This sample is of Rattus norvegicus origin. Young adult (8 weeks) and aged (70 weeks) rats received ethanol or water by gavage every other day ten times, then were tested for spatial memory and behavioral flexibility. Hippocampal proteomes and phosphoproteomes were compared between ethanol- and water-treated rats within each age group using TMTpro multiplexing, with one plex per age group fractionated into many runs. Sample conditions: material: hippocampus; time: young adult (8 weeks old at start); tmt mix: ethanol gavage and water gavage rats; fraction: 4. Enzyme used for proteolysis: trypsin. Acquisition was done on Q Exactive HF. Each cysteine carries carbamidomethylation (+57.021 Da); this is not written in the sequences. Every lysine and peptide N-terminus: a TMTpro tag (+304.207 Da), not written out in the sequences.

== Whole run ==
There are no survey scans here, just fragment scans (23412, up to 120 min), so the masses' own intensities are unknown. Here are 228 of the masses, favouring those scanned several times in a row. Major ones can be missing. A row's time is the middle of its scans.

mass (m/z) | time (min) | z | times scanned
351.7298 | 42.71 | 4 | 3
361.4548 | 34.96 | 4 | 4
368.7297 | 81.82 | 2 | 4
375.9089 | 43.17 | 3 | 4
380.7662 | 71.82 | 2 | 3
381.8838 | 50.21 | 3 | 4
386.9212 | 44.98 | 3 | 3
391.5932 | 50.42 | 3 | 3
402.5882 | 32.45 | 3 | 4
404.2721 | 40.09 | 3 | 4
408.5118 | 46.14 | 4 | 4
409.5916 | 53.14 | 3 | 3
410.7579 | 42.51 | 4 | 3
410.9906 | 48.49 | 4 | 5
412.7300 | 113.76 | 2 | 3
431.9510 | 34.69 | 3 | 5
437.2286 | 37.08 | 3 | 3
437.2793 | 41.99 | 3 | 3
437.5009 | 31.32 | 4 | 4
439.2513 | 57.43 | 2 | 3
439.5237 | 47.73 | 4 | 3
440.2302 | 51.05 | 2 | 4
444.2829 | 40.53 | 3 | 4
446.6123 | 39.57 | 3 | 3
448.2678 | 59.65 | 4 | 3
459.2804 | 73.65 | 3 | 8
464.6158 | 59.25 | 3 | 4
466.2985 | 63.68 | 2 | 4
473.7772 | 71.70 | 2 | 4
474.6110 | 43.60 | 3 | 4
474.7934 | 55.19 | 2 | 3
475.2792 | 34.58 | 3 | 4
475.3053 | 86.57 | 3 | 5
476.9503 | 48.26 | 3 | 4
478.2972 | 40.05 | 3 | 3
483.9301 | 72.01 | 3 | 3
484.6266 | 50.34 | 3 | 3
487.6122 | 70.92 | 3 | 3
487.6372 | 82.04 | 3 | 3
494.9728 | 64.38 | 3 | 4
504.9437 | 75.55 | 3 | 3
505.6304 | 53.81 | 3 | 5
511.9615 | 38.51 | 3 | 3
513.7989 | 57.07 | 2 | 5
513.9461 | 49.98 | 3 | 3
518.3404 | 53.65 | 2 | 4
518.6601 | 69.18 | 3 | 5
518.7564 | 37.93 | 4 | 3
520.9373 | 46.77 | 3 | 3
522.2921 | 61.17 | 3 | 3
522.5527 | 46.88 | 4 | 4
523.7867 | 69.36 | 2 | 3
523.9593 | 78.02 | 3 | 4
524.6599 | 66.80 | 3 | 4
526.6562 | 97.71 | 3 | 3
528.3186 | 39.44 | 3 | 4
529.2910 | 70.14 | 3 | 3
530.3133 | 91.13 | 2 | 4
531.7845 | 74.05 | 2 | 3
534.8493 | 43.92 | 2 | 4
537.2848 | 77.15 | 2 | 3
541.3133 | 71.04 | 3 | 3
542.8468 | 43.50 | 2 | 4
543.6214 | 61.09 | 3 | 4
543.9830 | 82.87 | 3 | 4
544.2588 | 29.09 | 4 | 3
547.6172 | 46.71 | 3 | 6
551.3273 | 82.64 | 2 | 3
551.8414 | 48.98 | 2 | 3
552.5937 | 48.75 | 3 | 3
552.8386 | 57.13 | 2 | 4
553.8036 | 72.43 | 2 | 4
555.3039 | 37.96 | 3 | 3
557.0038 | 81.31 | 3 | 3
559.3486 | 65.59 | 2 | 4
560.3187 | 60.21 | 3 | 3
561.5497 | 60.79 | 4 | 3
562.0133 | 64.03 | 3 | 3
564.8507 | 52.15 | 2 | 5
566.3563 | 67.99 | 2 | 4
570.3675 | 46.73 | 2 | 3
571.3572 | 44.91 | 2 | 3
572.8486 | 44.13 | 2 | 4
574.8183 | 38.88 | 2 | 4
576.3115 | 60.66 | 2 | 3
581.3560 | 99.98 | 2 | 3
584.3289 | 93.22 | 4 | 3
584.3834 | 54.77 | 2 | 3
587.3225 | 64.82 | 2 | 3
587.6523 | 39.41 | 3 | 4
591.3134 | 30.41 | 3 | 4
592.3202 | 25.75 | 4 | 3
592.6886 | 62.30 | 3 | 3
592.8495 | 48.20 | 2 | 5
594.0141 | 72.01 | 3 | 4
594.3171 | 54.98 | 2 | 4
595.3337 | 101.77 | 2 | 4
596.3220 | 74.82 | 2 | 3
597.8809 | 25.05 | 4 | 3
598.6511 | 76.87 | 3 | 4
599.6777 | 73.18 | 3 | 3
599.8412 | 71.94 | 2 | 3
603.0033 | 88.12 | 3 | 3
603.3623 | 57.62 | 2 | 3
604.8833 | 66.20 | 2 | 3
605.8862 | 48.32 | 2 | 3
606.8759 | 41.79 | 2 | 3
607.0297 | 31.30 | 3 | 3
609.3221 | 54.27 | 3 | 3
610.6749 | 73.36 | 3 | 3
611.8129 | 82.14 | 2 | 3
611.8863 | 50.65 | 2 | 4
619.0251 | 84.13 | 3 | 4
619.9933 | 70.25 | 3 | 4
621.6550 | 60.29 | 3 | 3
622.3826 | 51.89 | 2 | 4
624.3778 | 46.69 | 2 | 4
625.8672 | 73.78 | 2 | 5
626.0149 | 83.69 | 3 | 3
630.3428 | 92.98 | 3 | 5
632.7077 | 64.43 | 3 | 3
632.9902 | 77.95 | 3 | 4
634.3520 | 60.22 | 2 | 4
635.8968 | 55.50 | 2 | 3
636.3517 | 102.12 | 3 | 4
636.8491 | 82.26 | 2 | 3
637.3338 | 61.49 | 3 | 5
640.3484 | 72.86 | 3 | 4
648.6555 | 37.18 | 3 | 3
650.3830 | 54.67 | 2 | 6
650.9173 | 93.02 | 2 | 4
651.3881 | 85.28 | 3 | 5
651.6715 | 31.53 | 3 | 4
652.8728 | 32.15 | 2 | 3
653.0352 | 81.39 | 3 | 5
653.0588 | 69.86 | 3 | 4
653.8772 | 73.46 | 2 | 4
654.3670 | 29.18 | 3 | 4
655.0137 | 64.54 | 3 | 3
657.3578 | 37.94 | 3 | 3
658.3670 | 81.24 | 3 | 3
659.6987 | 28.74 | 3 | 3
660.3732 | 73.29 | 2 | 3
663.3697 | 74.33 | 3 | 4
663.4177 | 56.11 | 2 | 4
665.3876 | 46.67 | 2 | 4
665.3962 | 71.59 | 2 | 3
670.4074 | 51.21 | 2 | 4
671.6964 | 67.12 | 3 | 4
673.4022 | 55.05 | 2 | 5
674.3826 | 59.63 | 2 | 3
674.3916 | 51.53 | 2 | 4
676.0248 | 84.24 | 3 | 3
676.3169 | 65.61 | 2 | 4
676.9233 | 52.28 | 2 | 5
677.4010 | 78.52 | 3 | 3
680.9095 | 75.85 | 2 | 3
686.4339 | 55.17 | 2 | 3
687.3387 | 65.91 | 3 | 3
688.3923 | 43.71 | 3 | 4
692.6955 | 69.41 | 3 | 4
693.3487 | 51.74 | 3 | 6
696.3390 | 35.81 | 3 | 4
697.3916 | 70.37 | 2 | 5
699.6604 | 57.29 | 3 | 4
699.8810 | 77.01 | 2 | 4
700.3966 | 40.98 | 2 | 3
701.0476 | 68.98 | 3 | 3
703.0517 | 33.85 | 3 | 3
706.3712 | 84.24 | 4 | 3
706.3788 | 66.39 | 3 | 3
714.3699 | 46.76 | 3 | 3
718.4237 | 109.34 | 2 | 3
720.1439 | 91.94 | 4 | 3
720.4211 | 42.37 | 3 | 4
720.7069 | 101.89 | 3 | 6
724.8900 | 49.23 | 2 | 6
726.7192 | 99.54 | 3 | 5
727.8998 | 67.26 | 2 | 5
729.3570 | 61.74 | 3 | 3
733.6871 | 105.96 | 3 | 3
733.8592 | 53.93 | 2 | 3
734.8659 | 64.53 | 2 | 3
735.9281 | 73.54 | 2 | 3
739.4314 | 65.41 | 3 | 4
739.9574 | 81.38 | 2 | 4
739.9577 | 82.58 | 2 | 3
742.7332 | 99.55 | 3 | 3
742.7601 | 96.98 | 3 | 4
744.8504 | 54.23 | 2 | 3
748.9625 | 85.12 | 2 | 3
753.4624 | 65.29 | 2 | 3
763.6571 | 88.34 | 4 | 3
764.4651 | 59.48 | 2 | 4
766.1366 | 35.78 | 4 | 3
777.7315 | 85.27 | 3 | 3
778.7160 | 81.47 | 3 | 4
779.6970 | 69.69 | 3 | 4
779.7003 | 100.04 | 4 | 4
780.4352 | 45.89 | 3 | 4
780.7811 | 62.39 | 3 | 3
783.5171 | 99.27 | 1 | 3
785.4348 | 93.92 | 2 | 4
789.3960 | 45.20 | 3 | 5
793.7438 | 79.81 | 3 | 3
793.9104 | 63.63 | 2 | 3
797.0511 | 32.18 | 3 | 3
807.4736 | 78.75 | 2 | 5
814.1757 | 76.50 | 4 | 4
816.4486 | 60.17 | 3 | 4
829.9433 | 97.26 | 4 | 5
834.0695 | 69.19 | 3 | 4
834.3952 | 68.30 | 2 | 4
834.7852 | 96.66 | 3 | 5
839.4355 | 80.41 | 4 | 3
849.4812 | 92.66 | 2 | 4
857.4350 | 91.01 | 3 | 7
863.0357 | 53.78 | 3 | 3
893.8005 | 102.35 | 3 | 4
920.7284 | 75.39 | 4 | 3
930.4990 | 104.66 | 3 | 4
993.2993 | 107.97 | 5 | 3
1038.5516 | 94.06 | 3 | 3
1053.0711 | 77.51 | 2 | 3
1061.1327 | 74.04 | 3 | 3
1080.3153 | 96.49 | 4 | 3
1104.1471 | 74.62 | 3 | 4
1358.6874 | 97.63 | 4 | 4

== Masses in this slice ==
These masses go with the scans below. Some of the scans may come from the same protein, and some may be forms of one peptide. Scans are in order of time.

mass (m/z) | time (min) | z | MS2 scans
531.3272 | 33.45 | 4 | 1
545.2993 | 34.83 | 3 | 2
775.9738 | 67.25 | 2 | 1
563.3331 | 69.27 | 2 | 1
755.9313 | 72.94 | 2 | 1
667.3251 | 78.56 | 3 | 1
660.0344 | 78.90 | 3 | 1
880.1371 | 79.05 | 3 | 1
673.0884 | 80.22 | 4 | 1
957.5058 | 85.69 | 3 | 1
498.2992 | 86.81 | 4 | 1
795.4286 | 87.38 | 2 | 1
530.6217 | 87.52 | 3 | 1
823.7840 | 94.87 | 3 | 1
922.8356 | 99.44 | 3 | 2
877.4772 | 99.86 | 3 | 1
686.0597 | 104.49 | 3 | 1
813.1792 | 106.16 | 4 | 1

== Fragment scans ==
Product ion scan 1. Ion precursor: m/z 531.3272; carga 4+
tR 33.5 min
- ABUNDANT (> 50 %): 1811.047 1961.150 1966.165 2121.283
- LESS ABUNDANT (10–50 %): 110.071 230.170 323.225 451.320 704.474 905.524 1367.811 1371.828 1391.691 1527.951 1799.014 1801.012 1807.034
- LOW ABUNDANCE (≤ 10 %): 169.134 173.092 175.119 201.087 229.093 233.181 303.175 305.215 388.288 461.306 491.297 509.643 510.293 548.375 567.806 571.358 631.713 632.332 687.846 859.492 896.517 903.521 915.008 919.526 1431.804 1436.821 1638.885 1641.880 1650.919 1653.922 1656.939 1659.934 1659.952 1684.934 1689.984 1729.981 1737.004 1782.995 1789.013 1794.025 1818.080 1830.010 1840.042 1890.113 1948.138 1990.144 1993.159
Likeliest peptide: no reliable match

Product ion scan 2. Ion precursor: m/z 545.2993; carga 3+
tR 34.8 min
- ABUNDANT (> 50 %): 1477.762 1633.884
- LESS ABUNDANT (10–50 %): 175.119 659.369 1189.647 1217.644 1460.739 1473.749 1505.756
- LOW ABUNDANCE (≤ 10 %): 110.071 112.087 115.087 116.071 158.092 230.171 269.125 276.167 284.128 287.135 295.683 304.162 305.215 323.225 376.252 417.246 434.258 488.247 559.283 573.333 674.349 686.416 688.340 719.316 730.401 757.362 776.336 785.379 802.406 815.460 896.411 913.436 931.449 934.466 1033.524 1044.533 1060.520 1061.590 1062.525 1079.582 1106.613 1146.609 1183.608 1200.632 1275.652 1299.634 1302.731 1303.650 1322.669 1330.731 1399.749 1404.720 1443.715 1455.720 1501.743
Likeliest peptide: ERLEQEQLER
Confidence: 0.99
Peak annotations:
1633.884	precursor
1217.644	b7
175.119	y1
1189.647	a7
802.406	y6
1044.533	y8
931.449	y7
573.333	b2-NH3
1200.632	y9
674.349	y5
1330.731	b8
1302.731	a8
1183.608	y9-NH3
686.416	b3-NH3
785.379	y6-NH3
112.087	immonium R-NH3
417.246	y3
158.092	y1-NH3
815.460	b4-NH3
304.162	y2
913.436	y7-H2O
305.215	tag ion
434.258	b1
287.135	y2-NH3
295.683	b2++

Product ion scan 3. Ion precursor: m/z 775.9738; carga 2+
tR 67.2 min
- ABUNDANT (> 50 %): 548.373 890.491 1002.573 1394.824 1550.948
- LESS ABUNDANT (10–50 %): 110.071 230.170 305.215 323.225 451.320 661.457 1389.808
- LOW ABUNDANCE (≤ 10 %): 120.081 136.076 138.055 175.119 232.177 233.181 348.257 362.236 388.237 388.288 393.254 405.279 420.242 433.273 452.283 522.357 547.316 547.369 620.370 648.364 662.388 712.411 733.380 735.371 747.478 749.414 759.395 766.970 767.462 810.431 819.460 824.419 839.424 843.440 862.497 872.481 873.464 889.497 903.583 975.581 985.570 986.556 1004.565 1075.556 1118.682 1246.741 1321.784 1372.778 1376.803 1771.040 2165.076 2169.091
Likeliest peptide: GANTELLPK
Confidence: 0.99
Peak annotations:
548.373	y2
1550.948	precursor
890.491	b6
661.457	y3
451.320	y1
305.215	tag ion
862.497	a6
648.364	b4
547.316	b3
433.273	b2
362.236	b1
767.462	precursor-NH3++
766.970	precursor-H2O++
903.583	y5
620.370	a4
873.464	b6-NH3
405.279	a2
986.556	b7-NH3
759.395	b5-H2O
872.481	b6-H2O
1118.682	y7
985.570	b7-H2O

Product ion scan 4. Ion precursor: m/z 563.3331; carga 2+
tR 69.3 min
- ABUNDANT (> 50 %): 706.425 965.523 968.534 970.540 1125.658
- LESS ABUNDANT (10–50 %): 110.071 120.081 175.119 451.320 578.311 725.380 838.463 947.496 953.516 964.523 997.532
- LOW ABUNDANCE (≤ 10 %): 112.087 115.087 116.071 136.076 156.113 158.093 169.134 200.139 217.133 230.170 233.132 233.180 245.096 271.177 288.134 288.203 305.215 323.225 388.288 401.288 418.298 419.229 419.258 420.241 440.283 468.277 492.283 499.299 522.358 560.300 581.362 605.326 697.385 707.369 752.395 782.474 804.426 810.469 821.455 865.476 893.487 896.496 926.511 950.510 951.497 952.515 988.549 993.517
Likeliest peptide: DGTFLIR
Confidence: 0.60
Competing matches: DGTFLLR (0.30); DSAFLLR (0.05)
Peak annotations for the leading candidate:
1125.658	precursor
706.425	y6
175.119	y1
725.380	b4
838.463	b5
120.081	immonium F
578.311	b3
420.241	b1
305.215	tag ion
271.177	y2-NH3
158.093	y1-NH3
697.385	a4
810.469	a5
288.203	y2
560.300	b3-H2O
419.229	int. GTFL
707.369	b4-H2O
401.288	y3
112.087	immonium R-NH3

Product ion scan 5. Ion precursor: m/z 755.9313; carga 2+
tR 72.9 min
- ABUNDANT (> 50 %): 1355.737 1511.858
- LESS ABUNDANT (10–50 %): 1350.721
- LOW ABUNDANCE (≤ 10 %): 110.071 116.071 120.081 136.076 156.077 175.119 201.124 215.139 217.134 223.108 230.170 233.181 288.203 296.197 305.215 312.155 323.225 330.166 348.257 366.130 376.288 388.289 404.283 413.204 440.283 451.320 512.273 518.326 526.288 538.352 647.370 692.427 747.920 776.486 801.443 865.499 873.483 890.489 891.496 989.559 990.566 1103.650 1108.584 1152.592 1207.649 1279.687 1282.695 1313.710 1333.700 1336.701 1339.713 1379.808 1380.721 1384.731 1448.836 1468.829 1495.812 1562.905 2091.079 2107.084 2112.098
Likeliest peptide: VNEATAVLYAR
Confidence: 0.90
Peak annotations:
305.215	tag ion
175.119	y1
404.283	b1
136.076	immonium Y
376.288	a1
647.370	b3
989.559	b7
890.489	b6
518.326	b2
801.443	b5-H2O

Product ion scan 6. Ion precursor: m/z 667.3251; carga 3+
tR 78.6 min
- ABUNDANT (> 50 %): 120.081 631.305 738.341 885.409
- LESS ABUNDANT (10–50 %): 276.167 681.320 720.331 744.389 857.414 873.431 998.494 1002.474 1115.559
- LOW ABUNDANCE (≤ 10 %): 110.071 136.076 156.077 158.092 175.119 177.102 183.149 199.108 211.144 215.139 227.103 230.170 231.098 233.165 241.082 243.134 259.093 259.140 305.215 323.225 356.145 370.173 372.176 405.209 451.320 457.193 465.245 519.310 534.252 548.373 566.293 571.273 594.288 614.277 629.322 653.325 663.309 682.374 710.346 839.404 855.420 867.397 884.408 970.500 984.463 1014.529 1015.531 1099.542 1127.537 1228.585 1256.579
Likeliest peptide: CESGFIEELPEETR
Confidence: 0.99
Peak annotations:
631.305	y5
885.409	b5
738.341	b4
120.081	immonium F
1002.474	y8
857.414	a5
873.431	y7
744.389	y6
998.494	b6
276.167	y2
1115.559	y9
720.331	b4-H2O
681.320	b3
594.288	b2
1256.579	b8
465.245	b1
175.119	y1
1127.537	b7
984.463	y8-H2O
259.093	int. EE
614.277	y5-NH3
243.134	int. IE
663.309	b3-H2O
534.252	y4
405.209	y3
356.145	int. PEE
227.103	int. PE
855.420	y7-H2O
215.139	int. IE-CO
305.215	tag ion
372.176	int. IEE
241.082	int. EE-H2O
199.108	int. PE-CO
710.346	a4
970.500	a6
867.397	b5-H2O
231.098	int. ET
183.149	int. LP-CO
1099.542	a7
158.092	y1-NH3
259.140	y2-NH3
566.293	a2
211.144	int. LP
457.193	int. PEET
653.325	a3
1228.585	a8

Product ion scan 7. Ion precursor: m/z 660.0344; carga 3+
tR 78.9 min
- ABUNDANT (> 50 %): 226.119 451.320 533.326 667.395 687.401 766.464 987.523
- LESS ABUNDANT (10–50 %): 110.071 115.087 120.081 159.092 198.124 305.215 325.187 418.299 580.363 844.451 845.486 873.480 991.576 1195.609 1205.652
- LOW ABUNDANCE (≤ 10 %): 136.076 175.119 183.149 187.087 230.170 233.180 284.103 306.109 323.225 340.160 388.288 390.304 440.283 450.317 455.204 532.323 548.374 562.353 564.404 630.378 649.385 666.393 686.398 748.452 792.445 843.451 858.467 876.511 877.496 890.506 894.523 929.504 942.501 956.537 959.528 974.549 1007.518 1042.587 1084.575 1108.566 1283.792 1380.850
Likeliest peptide: LDPGWNPQVSEK
Confidence: 0.99
Peak annotations:
667.395	y3
533.326	b2
687.401	b4
987.523	b6
766.464	y4
226.119	int. PQ
451.320	y1
159.092	immonium W
991.576	y6
873.480	b5
845.486	a5
580.363	y2
418.299	b1
305.215	tag ion
325.187	int. PQV
1195.609	b8-NH3
198.124	int. PQ-CO
877.496	y5-NH3
974.549	y6-NH3
959.528	a6
894.523	y5
340.160	int. NPQ
455.204	int. PGWN
1084.575	b7
649.385	y3-H2O
390.304	a1
876.511	y5-H2O
562.353	y2-H2O
748.452	y4-H2O
630.378	b3

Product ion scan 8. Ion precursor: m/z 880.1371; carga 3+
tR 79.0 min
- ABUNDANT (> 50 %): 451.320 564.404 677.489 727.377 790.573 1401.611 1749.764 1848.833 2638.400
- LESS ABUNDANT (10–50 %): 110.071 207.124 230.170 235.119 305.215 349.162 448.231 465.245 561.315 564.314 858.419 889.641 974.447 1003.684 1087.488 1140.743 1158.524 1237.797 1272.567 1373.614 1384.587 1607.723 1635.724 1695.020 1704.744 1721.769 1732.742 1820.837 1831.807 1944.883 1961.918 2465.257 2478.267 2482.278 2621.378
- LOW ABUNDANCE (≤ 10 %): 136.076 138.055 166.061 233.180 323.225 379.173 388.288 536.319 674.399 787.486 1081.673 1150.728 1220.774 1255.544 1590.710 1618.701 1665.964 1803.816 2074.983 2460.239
Likeliest peptide: CVYMDNANEPHNVIILK
Confidence: 0.99
Peak annotations:
1401.611	b9
790.573	y4
1749.764	b12
677.489	y3
451.320	y1
564.404	y2
1848.833	b13
727.377	b3
2638.400	precursor
1158.524	b7
1944.883	b14-NH3
1237.797	y8
1635.724	b11
1003.684	y6
889.641	y5
858.419	b4
564.314	b2
235.119	int. PH
1272.567	b8
1087.488	b6
1721.769	a12
1961.918	b14
465.245	b1
349.162	int. PHN
448.231	int. PHNV
110.071	immonium H
1140.743	y7
207.124	int. PH-CO
1384.587	b9-NH3
1820.837	a13
1732.742	b12-NH3
1607.723	a11
305.215	tag ion
561.315	int. PHNVI
1831.807	b13-NH3
1373.614	a9
674.399	int. PHNVII
1618.701	b11-NH3
1255.544	b8-NH3
136.076	immonium Y
1665.964	y12
536.319	a2
1220.774	y8-NH3

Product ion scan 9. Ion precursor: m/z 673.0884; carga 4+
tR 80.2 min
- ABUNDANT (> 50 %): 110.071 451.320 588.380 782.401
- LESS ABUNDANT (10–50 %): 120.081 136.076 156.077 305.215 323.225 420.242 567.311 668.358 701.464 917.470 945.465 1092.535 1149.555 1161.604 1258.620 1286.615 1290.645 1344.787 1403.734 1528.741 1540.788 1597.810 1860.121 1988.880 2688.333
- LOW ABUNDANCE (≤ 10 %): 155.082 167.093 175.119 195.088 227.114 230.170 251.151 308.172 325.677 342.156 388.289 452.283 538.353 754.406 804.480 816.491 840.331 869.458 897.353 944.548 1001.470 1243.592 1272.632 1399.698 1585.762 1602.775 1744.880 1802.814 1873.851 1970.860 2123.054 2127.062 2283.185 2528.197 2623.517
Likeliest peptide: DFTNYFGHLEGCGADLHK
Confidence: 0.99
Peak annotations:
110.071	immonium H
588.380	y2
451.320	y1
782.401	b4
120.081	immonium F
136.076	immonium Y
1988.880	b15
1149.555	b7
945.465	b5
1286.615	b8
1258.620	a8
1403.734	y10
701.464	y3
1597.810	y12
1161.604	y8
1290.645	y9
1528.741	b10
1092.535	b6
305.215	tag ion
1540.788	y11
668.358	b3
420.242	b1
917.470	a5
567.311	b2
1399.698	b9
1802.814	b13
195.088	int. GH
816.491	y4
1744.880	y13
1272.632	y9-H2O
251.151	int. HL
944.548	y6
167.093	int. GH-CO
1585.762	b11
1970.860	b15-H2O
1873.851	b14
754.406	a4
342.156	int. FGH
308.172	int. GHL

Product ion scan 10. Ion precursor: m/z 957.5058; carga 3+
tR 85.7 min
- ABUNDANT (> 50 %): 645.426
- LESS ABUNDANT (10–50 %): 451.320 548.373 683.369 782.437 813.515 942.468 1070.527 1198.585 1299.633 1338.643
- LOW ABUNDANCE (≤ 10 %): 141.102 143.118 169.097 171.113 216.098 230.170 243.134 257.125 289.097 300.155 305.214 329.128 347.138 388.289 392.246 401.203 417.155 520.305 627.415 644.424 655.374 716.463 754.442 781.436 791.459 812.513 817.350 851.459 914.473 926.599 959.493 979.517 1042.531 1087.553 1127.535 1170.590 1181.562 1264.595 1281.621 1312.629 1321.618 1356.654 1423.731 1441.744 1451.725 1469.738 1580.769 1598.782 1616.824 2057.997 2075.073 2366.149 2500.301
Likeliest peptide: SQYVCQQTGLEMSQLPAPPK
Confidence: 0.99
Peak annotations:
645.426	y3
813.515	y5
782.437	b4
548.373	y2
1198.585	b7
451.320	y1
942.468	b5
1299.633	b8
1070.527	b6
1338.643	b9-H2O
683.369	b3
1356.654	b9
1281.621	b8-H2O
1469.738	b10
716.463	y4
1598.782	b11
520.305	b2
926.599	y6
1580.769	b11-H2O
169.097	int. PA
216.098	int. SQ
289.097	int. CQ
754.442	a4
417.155	int. CQQ
2057.997	b15
141.102	int. PA-CO
401.203	int. TGLE
392.246	b1
1451.725	b10-H2O
655.374	a3
627.415	y3-H2O
1170.590	a7
914.473	a5
1042.531	a6
347.138	int. MSQ
300.155	int. GLE
243.134	int. LE
305.214	tag ion
1441.744	a10
329.128	int. MSQ-H2O
143.118	int. GL-CO
257.125	int. QQ
171.113	int. GL
1181.562	b7-NH3

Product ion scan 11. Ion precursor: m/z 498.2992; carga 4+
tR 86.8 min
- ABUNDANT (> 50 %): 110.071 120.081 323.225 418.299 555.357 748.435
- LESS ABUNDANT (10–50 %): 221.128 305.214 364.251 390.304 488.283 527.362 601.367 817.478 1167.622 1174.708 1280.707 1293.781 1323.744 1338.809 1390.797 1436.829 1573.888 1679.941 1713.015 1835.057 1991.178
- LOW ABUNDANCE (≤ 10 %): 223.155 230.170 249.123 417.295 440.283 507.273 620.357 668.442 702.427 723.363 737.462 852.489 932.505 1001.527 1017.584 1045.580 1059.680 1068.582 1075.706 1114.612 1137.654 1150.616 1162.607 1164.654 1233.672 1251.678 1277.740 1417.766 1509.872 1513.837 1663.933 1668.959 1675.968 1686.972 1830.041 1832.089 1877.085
Likeliest peptide: not identified

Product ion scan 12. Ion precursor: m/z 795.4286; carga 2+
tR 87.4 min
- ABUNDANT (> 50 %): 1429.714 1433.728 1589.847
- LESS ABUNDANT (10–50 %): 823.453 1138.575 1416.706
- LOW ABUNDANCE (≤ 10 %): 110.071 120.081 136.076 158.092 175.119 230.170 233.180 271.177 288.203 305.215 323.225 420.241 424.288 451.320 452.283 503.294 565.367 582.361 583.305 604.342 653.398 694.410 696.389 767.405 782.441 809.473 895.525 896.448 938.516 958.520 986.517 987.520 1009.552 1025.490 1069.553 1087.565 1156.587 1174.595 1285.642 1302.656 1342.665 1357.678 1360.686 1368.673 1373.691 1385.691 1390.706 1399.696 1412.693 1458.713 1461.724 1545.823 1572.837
Likeliest peptide: FLEEYTSQLR
Confidence: 0.99
Peak annotations:
1589.847	precursor
1138.575	y9
823.453	b4
175.119	y1
896.448	y7
767.405	y6
452.283	b1
694.410	b3
1025.490	y8
136.076	immonium Y
1087.565	b6
305.215	tag ion
565.367	b2
424.288	a1
120.081	immonium F
987.520	b5 iso1
1156.587	b7-H2O
986.517	b5
1069.553	b6-H2O
604.342	y5
271.177	y2-NH3
158.092	y1-NH3
1174.595	b7
503.294	y4
1302.656	b8
958.520	a5
288.203	y2

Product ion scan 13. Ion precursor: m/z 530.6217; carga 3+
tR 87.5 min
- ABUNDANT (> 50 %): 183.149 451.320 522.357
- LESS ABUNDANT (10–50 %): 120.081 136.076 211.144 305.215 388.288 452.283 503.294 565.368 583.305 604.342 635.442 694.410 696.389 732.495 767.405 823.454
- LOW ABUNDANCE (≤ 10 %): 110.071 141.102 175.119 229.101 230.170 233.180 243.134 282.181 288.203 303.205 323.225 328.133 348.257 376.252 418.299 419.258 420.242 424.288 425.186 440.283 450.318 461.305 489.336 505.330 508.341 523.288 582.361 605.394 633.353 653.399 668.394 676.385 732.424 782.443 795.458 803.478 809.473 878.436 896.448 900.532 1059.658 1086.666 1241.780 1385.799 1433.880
The same neutral mass as scan 12, in a different charge state and at about the same time. The peaks in common include that scan's b3, b4, y1, y2, y4, y5, y6 and y7.
Likeliest peptide: FLEEYTSQLR
Confidence: 0.99
Peak annotations:
120.081	immonium F
136.076	immonium Y
452.283	b1
604.342	y5
305.215	tag ion
694.410	b3
565.368	b2
823.454	b4
767.405	y6
503.294	y4
175.119	y1
896.448	y7
795.458	a4
424.288	a1
288.203	y2
878.436	y7-H2O

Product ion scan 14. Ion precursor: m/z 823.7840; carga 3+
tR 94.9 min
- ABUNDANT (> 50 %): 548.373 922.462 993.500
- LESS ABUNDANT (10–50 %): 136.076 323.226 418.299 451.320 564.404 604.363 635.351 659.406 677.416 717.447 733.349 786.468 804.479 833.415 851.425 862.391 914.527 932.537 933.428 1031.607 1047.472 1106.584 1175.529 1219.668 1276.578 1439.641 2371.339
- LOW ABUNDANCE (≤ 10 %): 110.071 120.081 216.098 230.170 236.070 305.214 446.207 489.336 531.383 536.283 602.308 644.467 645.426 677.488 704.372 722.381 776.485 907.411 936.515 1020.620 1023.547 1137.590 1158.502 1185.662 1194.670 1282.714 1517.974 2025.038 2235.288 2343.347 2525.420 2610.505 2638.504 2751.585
Likeliest peptide: CAVSEAAIILNSCVEPK
Confidence: 0.99
Peak annotations:
993.500	b7
548.373	y2
922.462	b6
1106.584	b8
451.320	y1
851.425	b5
635.351	b3
833.415	b5-H2O
1219.668	b9
677.416	y3
659.406	y3-H2O
776.485	y4
305.214	tag ion
1137.590	y7
722.381	b4
936.515	y5
1023.547	y6
704.372	b4-H2O
536.283	b2

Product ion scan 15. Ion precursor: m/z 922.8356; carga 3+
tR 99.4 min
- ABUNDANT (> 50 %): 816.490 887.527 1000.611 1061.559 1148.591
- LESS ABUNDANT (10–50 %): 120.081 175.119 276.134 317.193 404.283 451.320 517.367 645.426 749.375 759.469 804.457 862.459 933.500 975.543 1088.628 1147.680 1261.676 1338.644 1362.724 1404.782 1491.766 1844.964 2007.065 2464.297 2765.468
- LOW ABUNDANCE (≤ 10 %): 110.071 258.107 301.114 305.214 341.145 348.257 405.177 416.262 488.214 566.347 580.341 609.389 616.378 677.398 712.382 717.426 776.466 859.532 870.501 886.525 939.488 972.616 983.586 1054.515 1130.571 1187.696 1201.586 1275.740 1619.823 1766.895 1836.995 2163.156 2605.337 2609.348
Likeliest peptide: VIQNGAIFQETLSGAESTSLVAAR
Confidence: 0.99
Peak annotations:
887.527	b6
1000.611	b7
1148.591	y12
1061.559	y11
816.490	b5
1147.680	b8
120.081	immonium F
933.500	y9
804.457	y8
1261.676	y13
1362.724	y14
276.134	int. FQ
759.469	b4
1404.782	b10
645.426	b3
517.367	b2
404.283	b1
317.193	y3
1491.766	y15
175.119	y1
258.107	int. QE
717.426	y7
616.378	y6
859.532	a6
870.501	b6-NH3
416.262	y4
1275.740	b9
983.586	b7-NH3
405.177	int. FQE
972.616	a7
1130.571	y12-H2O
1619.823	y16
305.214	tag ion
1766.895	y17

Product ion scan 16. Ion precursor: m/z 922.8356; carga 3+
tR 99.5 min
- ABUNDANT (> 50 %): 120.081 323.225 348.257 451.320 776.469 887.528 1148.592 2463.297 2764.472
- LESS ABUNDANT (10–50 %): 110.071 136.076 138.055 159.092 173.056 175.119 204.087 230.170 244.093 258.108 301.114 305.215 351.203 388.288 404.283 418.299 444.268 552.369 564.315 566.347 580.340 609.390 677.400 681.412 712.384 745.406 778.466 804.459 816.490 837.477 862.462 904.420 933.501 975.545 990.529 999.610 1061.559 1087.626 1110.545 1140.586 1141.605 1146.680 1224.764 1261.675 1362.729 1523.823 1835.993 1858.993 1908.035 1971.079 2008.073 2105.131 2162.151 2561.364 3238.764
The same precursor as scan 15 and at about the same time. The peaks in common include that scan's b6, y1, y8, y9, y11, y12, y13 and y14.
Likeliest peptide: VIQNGAIFQETLSGAESTSLVAAR
Confidence: 0.90
Peak annotations:
120.081	immonium F
1148.592	y12
887.528	b6
1061.559	y11
404.283	b1
305.215	tag ion
816.490	b5
175.119	y1
933.501	y9
804.459	y8
1261.675	y13
258.108	int. GAE
1362.729	y14

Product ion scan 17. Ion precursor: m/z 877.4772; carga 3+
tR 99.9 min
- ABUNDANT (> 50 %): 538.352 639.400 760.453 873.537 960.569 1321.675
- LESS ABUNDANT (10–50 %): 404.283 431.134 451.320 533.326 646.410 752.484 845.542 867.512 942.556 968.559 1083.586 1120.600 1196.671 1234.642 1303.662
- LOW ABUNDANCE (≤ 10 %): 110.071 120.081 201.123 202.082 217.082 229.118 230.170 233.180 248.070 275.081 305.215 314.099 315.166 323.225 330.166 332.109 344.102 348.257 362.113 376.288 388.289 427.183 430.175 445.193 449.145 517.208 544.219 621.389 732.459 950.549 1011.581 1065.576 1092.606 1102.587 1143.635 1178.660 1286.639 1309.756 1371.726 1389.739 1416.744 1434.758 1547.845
Likeliest peptide: VELNISCNSLLDTDLTSK
Confidence: 0.99
Peak annotations:
873.537	b5
760.453	b4
639.400	y3
1321.675	b9
538.352	y2
960.569	b6
1303.662	b9-H2O
451.320	y1
1083.586	y7
752.484	y4
646.410	b3
942.556	b6-H2O
867.512	y5
533.326	b2
968.559	y6
1196.671	y8
1120.600	b7
404.283	b1
1234.642	b8
845.542	a5
1065.576	y7-H2O
344.102	int. SCN-H2O
362.113	int. SCN
1102.587	b7-H2O
1434.758	b10
1416.744	b10-H2O
202.082	int. NS
1178.660	y8-H2O
305.215	tag ion
248.070	int. SC
449.145	int. SCNS
445.193	int. LDTD
275.081	int. CN
201.123	int. IS
217.082	int. DT
732.459	a4
330.166	int. LDT
229.118	int. LD
332.109	int. DTD
950.549	y6-H2O
1092.606	a7
315.166	int. NIS
1309.756	y9
314.099	int. DTD-H2O
376.288	a1
1547.845	b11
621.389	y3-H2O

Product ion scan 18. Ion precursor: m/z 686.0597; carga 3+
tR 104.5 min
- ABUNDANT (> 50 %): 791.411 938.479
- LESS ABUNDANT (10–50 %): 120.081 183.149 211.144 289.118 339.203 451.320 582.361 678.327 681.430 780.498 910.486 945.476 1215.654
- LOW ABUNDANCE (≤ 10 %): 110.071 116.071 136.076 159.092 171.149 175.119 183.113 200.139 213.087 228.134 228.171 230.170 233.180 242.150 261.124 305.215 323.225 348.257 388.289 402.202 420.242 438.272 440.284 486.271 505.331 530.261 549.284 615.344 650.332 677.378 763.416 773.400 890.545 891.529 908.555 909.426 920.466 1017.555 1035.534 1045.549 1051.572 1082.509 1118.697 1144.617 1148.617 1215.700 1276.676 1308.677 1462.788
Likeliest peptide: DEELFPLQVVMK
Confidence: 0.99
Peak annotations:
938.479	b5
791.411	b4
582.361	y2
120.081	immonium F
681.430	y3
451.320	y1
339.203	int. PLQ
678.327	b3
780.498	y4
910.486	a5
183.149	int. PL-CO
211.144	int. PL
1148.617	b7
763.416	a4
305.215	tag ion
420.242	b1
908.555	y5
438.272	int. PLQV
920.466	b5-H2O
891.529	y5-NH3
200.139	int. QV-CO
1035.534	b6
549.284	b2
228.134	int. QV
650.332	a3
440.284	int. LQVV
773.400	b4-H2O
1276.676	b8
242.150	int. LQ
486.271	int. FPLQ
1118.697	y7

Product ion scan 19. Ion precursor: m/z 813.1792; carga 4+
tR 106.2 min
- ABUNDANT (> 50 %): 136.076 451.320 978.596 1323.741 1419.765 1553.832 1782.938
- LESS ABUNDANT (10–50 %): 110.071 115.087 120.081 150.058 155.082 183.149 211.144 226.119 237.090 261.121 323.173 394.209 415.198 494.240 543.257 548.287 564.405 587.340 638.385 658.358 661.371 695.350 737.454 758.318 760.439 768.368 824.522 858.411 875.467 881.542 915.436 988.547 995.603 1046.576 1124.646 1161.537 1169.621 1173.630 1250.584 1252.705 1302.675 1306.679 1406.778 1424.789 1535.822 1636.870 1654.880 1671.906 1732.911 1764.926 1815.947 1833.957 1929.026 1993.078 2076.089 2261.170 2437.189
Likeliest peptide: YGLVMTEAHLPSQ[Deamidated]TLEQGLDVLEIMR with an M+1 precursor
Confidence: 0.70
Competing matches: YGLVMTEAHLPSQTLEQGLDVLEIMR with an M+2 precursor (0.20)
Either deamidation, or the instrument picked a heavier isotope.
Peak annotations for the leading candidate:
136.076	immonium Y
1419.765	b10
1306.679	b9
875.467	y7
737.454	b4
110.071	immonium H
1169.621	b8
760.439	y6
1833.957	b14
638.385	b3
1173.630	y10
988.547	y8
1929.026	b15-H2O
1302.675	y11
661.371	y5
548.287	y4

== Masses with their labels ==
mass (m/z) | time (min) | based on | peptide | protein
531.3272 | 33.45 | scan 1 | unlabelled | -
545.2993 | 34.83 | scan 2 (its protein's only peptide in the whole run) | ERLEQEQLER | Enah (rests on one peptide)
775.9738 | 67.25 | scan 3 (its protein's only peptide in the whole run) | GANTELLPK | Dtd2 (rests on one peptide)
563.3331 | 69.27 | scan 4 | DGTFLIR (I or L uncertain) | Pik3r2 (or a close relative)
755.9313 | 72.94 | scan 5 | VNEATAVLYAR | Zzef1
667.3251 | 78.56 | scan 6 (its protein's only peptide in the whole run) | CESGFIEELPEETR | Rnf126 (rests on one peptide)
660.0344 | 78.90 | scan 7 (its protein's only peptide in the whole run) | LDPGWNPQVSEK | Acbd6 (rests on one peptide)
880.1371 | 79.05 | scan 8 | CVYMDNANEPHNVIILK | Zzef1
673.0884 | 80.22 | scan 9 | DFTNYFGHLEGCGADLHK | Zzef1
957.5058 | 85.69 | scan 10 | SQYVCQQTGLEMSQLPAPPK | Micos13
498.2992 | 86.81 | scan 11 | unlabelled | -
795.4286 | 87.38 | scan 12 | FLEEYTSQLR | Washc4
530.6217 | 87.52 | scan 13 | FLEEYTSQLR | Washc4
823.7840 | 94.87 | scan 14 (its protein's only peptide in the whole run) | CAVSEAAIILNSCVEPK | Zfr (rests on one peptide)
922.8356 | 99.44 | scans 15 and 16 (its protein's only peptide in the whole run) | VIQNGAIFQETLSGAESTSLVAAR | Ephb2 (rests on one peptide)
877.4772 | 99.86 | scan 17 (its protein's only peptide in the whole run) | VELNISCNSLLDTDLTSK | Cpne3 (rests on one peptide)
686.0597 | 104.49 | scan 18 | DEELFPLQVVMK | Washc4
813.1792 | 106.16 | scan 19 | YGLVMTEAHLPSQ[Deamidated]TLEQGLDVLEIMR with an M+1 precursor (uncertain) | Washc4

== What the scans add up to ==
- Scans 5, 8 and 9: 3 peptides of Zinc finger ZZ-type and EF-hand domain containing 1 (Zzef1, D3ZG78). These scans cover residues 1623-1640, 2265-2281 and 2614-2624 of its 2965 residues.
- Scans 12, 13, 18 and 19: 3 peptides of WASH complex subunit 4 (Washc4, A0ABK0LHS6). These scans cover residues 34-43, 574-585 and 762-787 of its 1188 residues.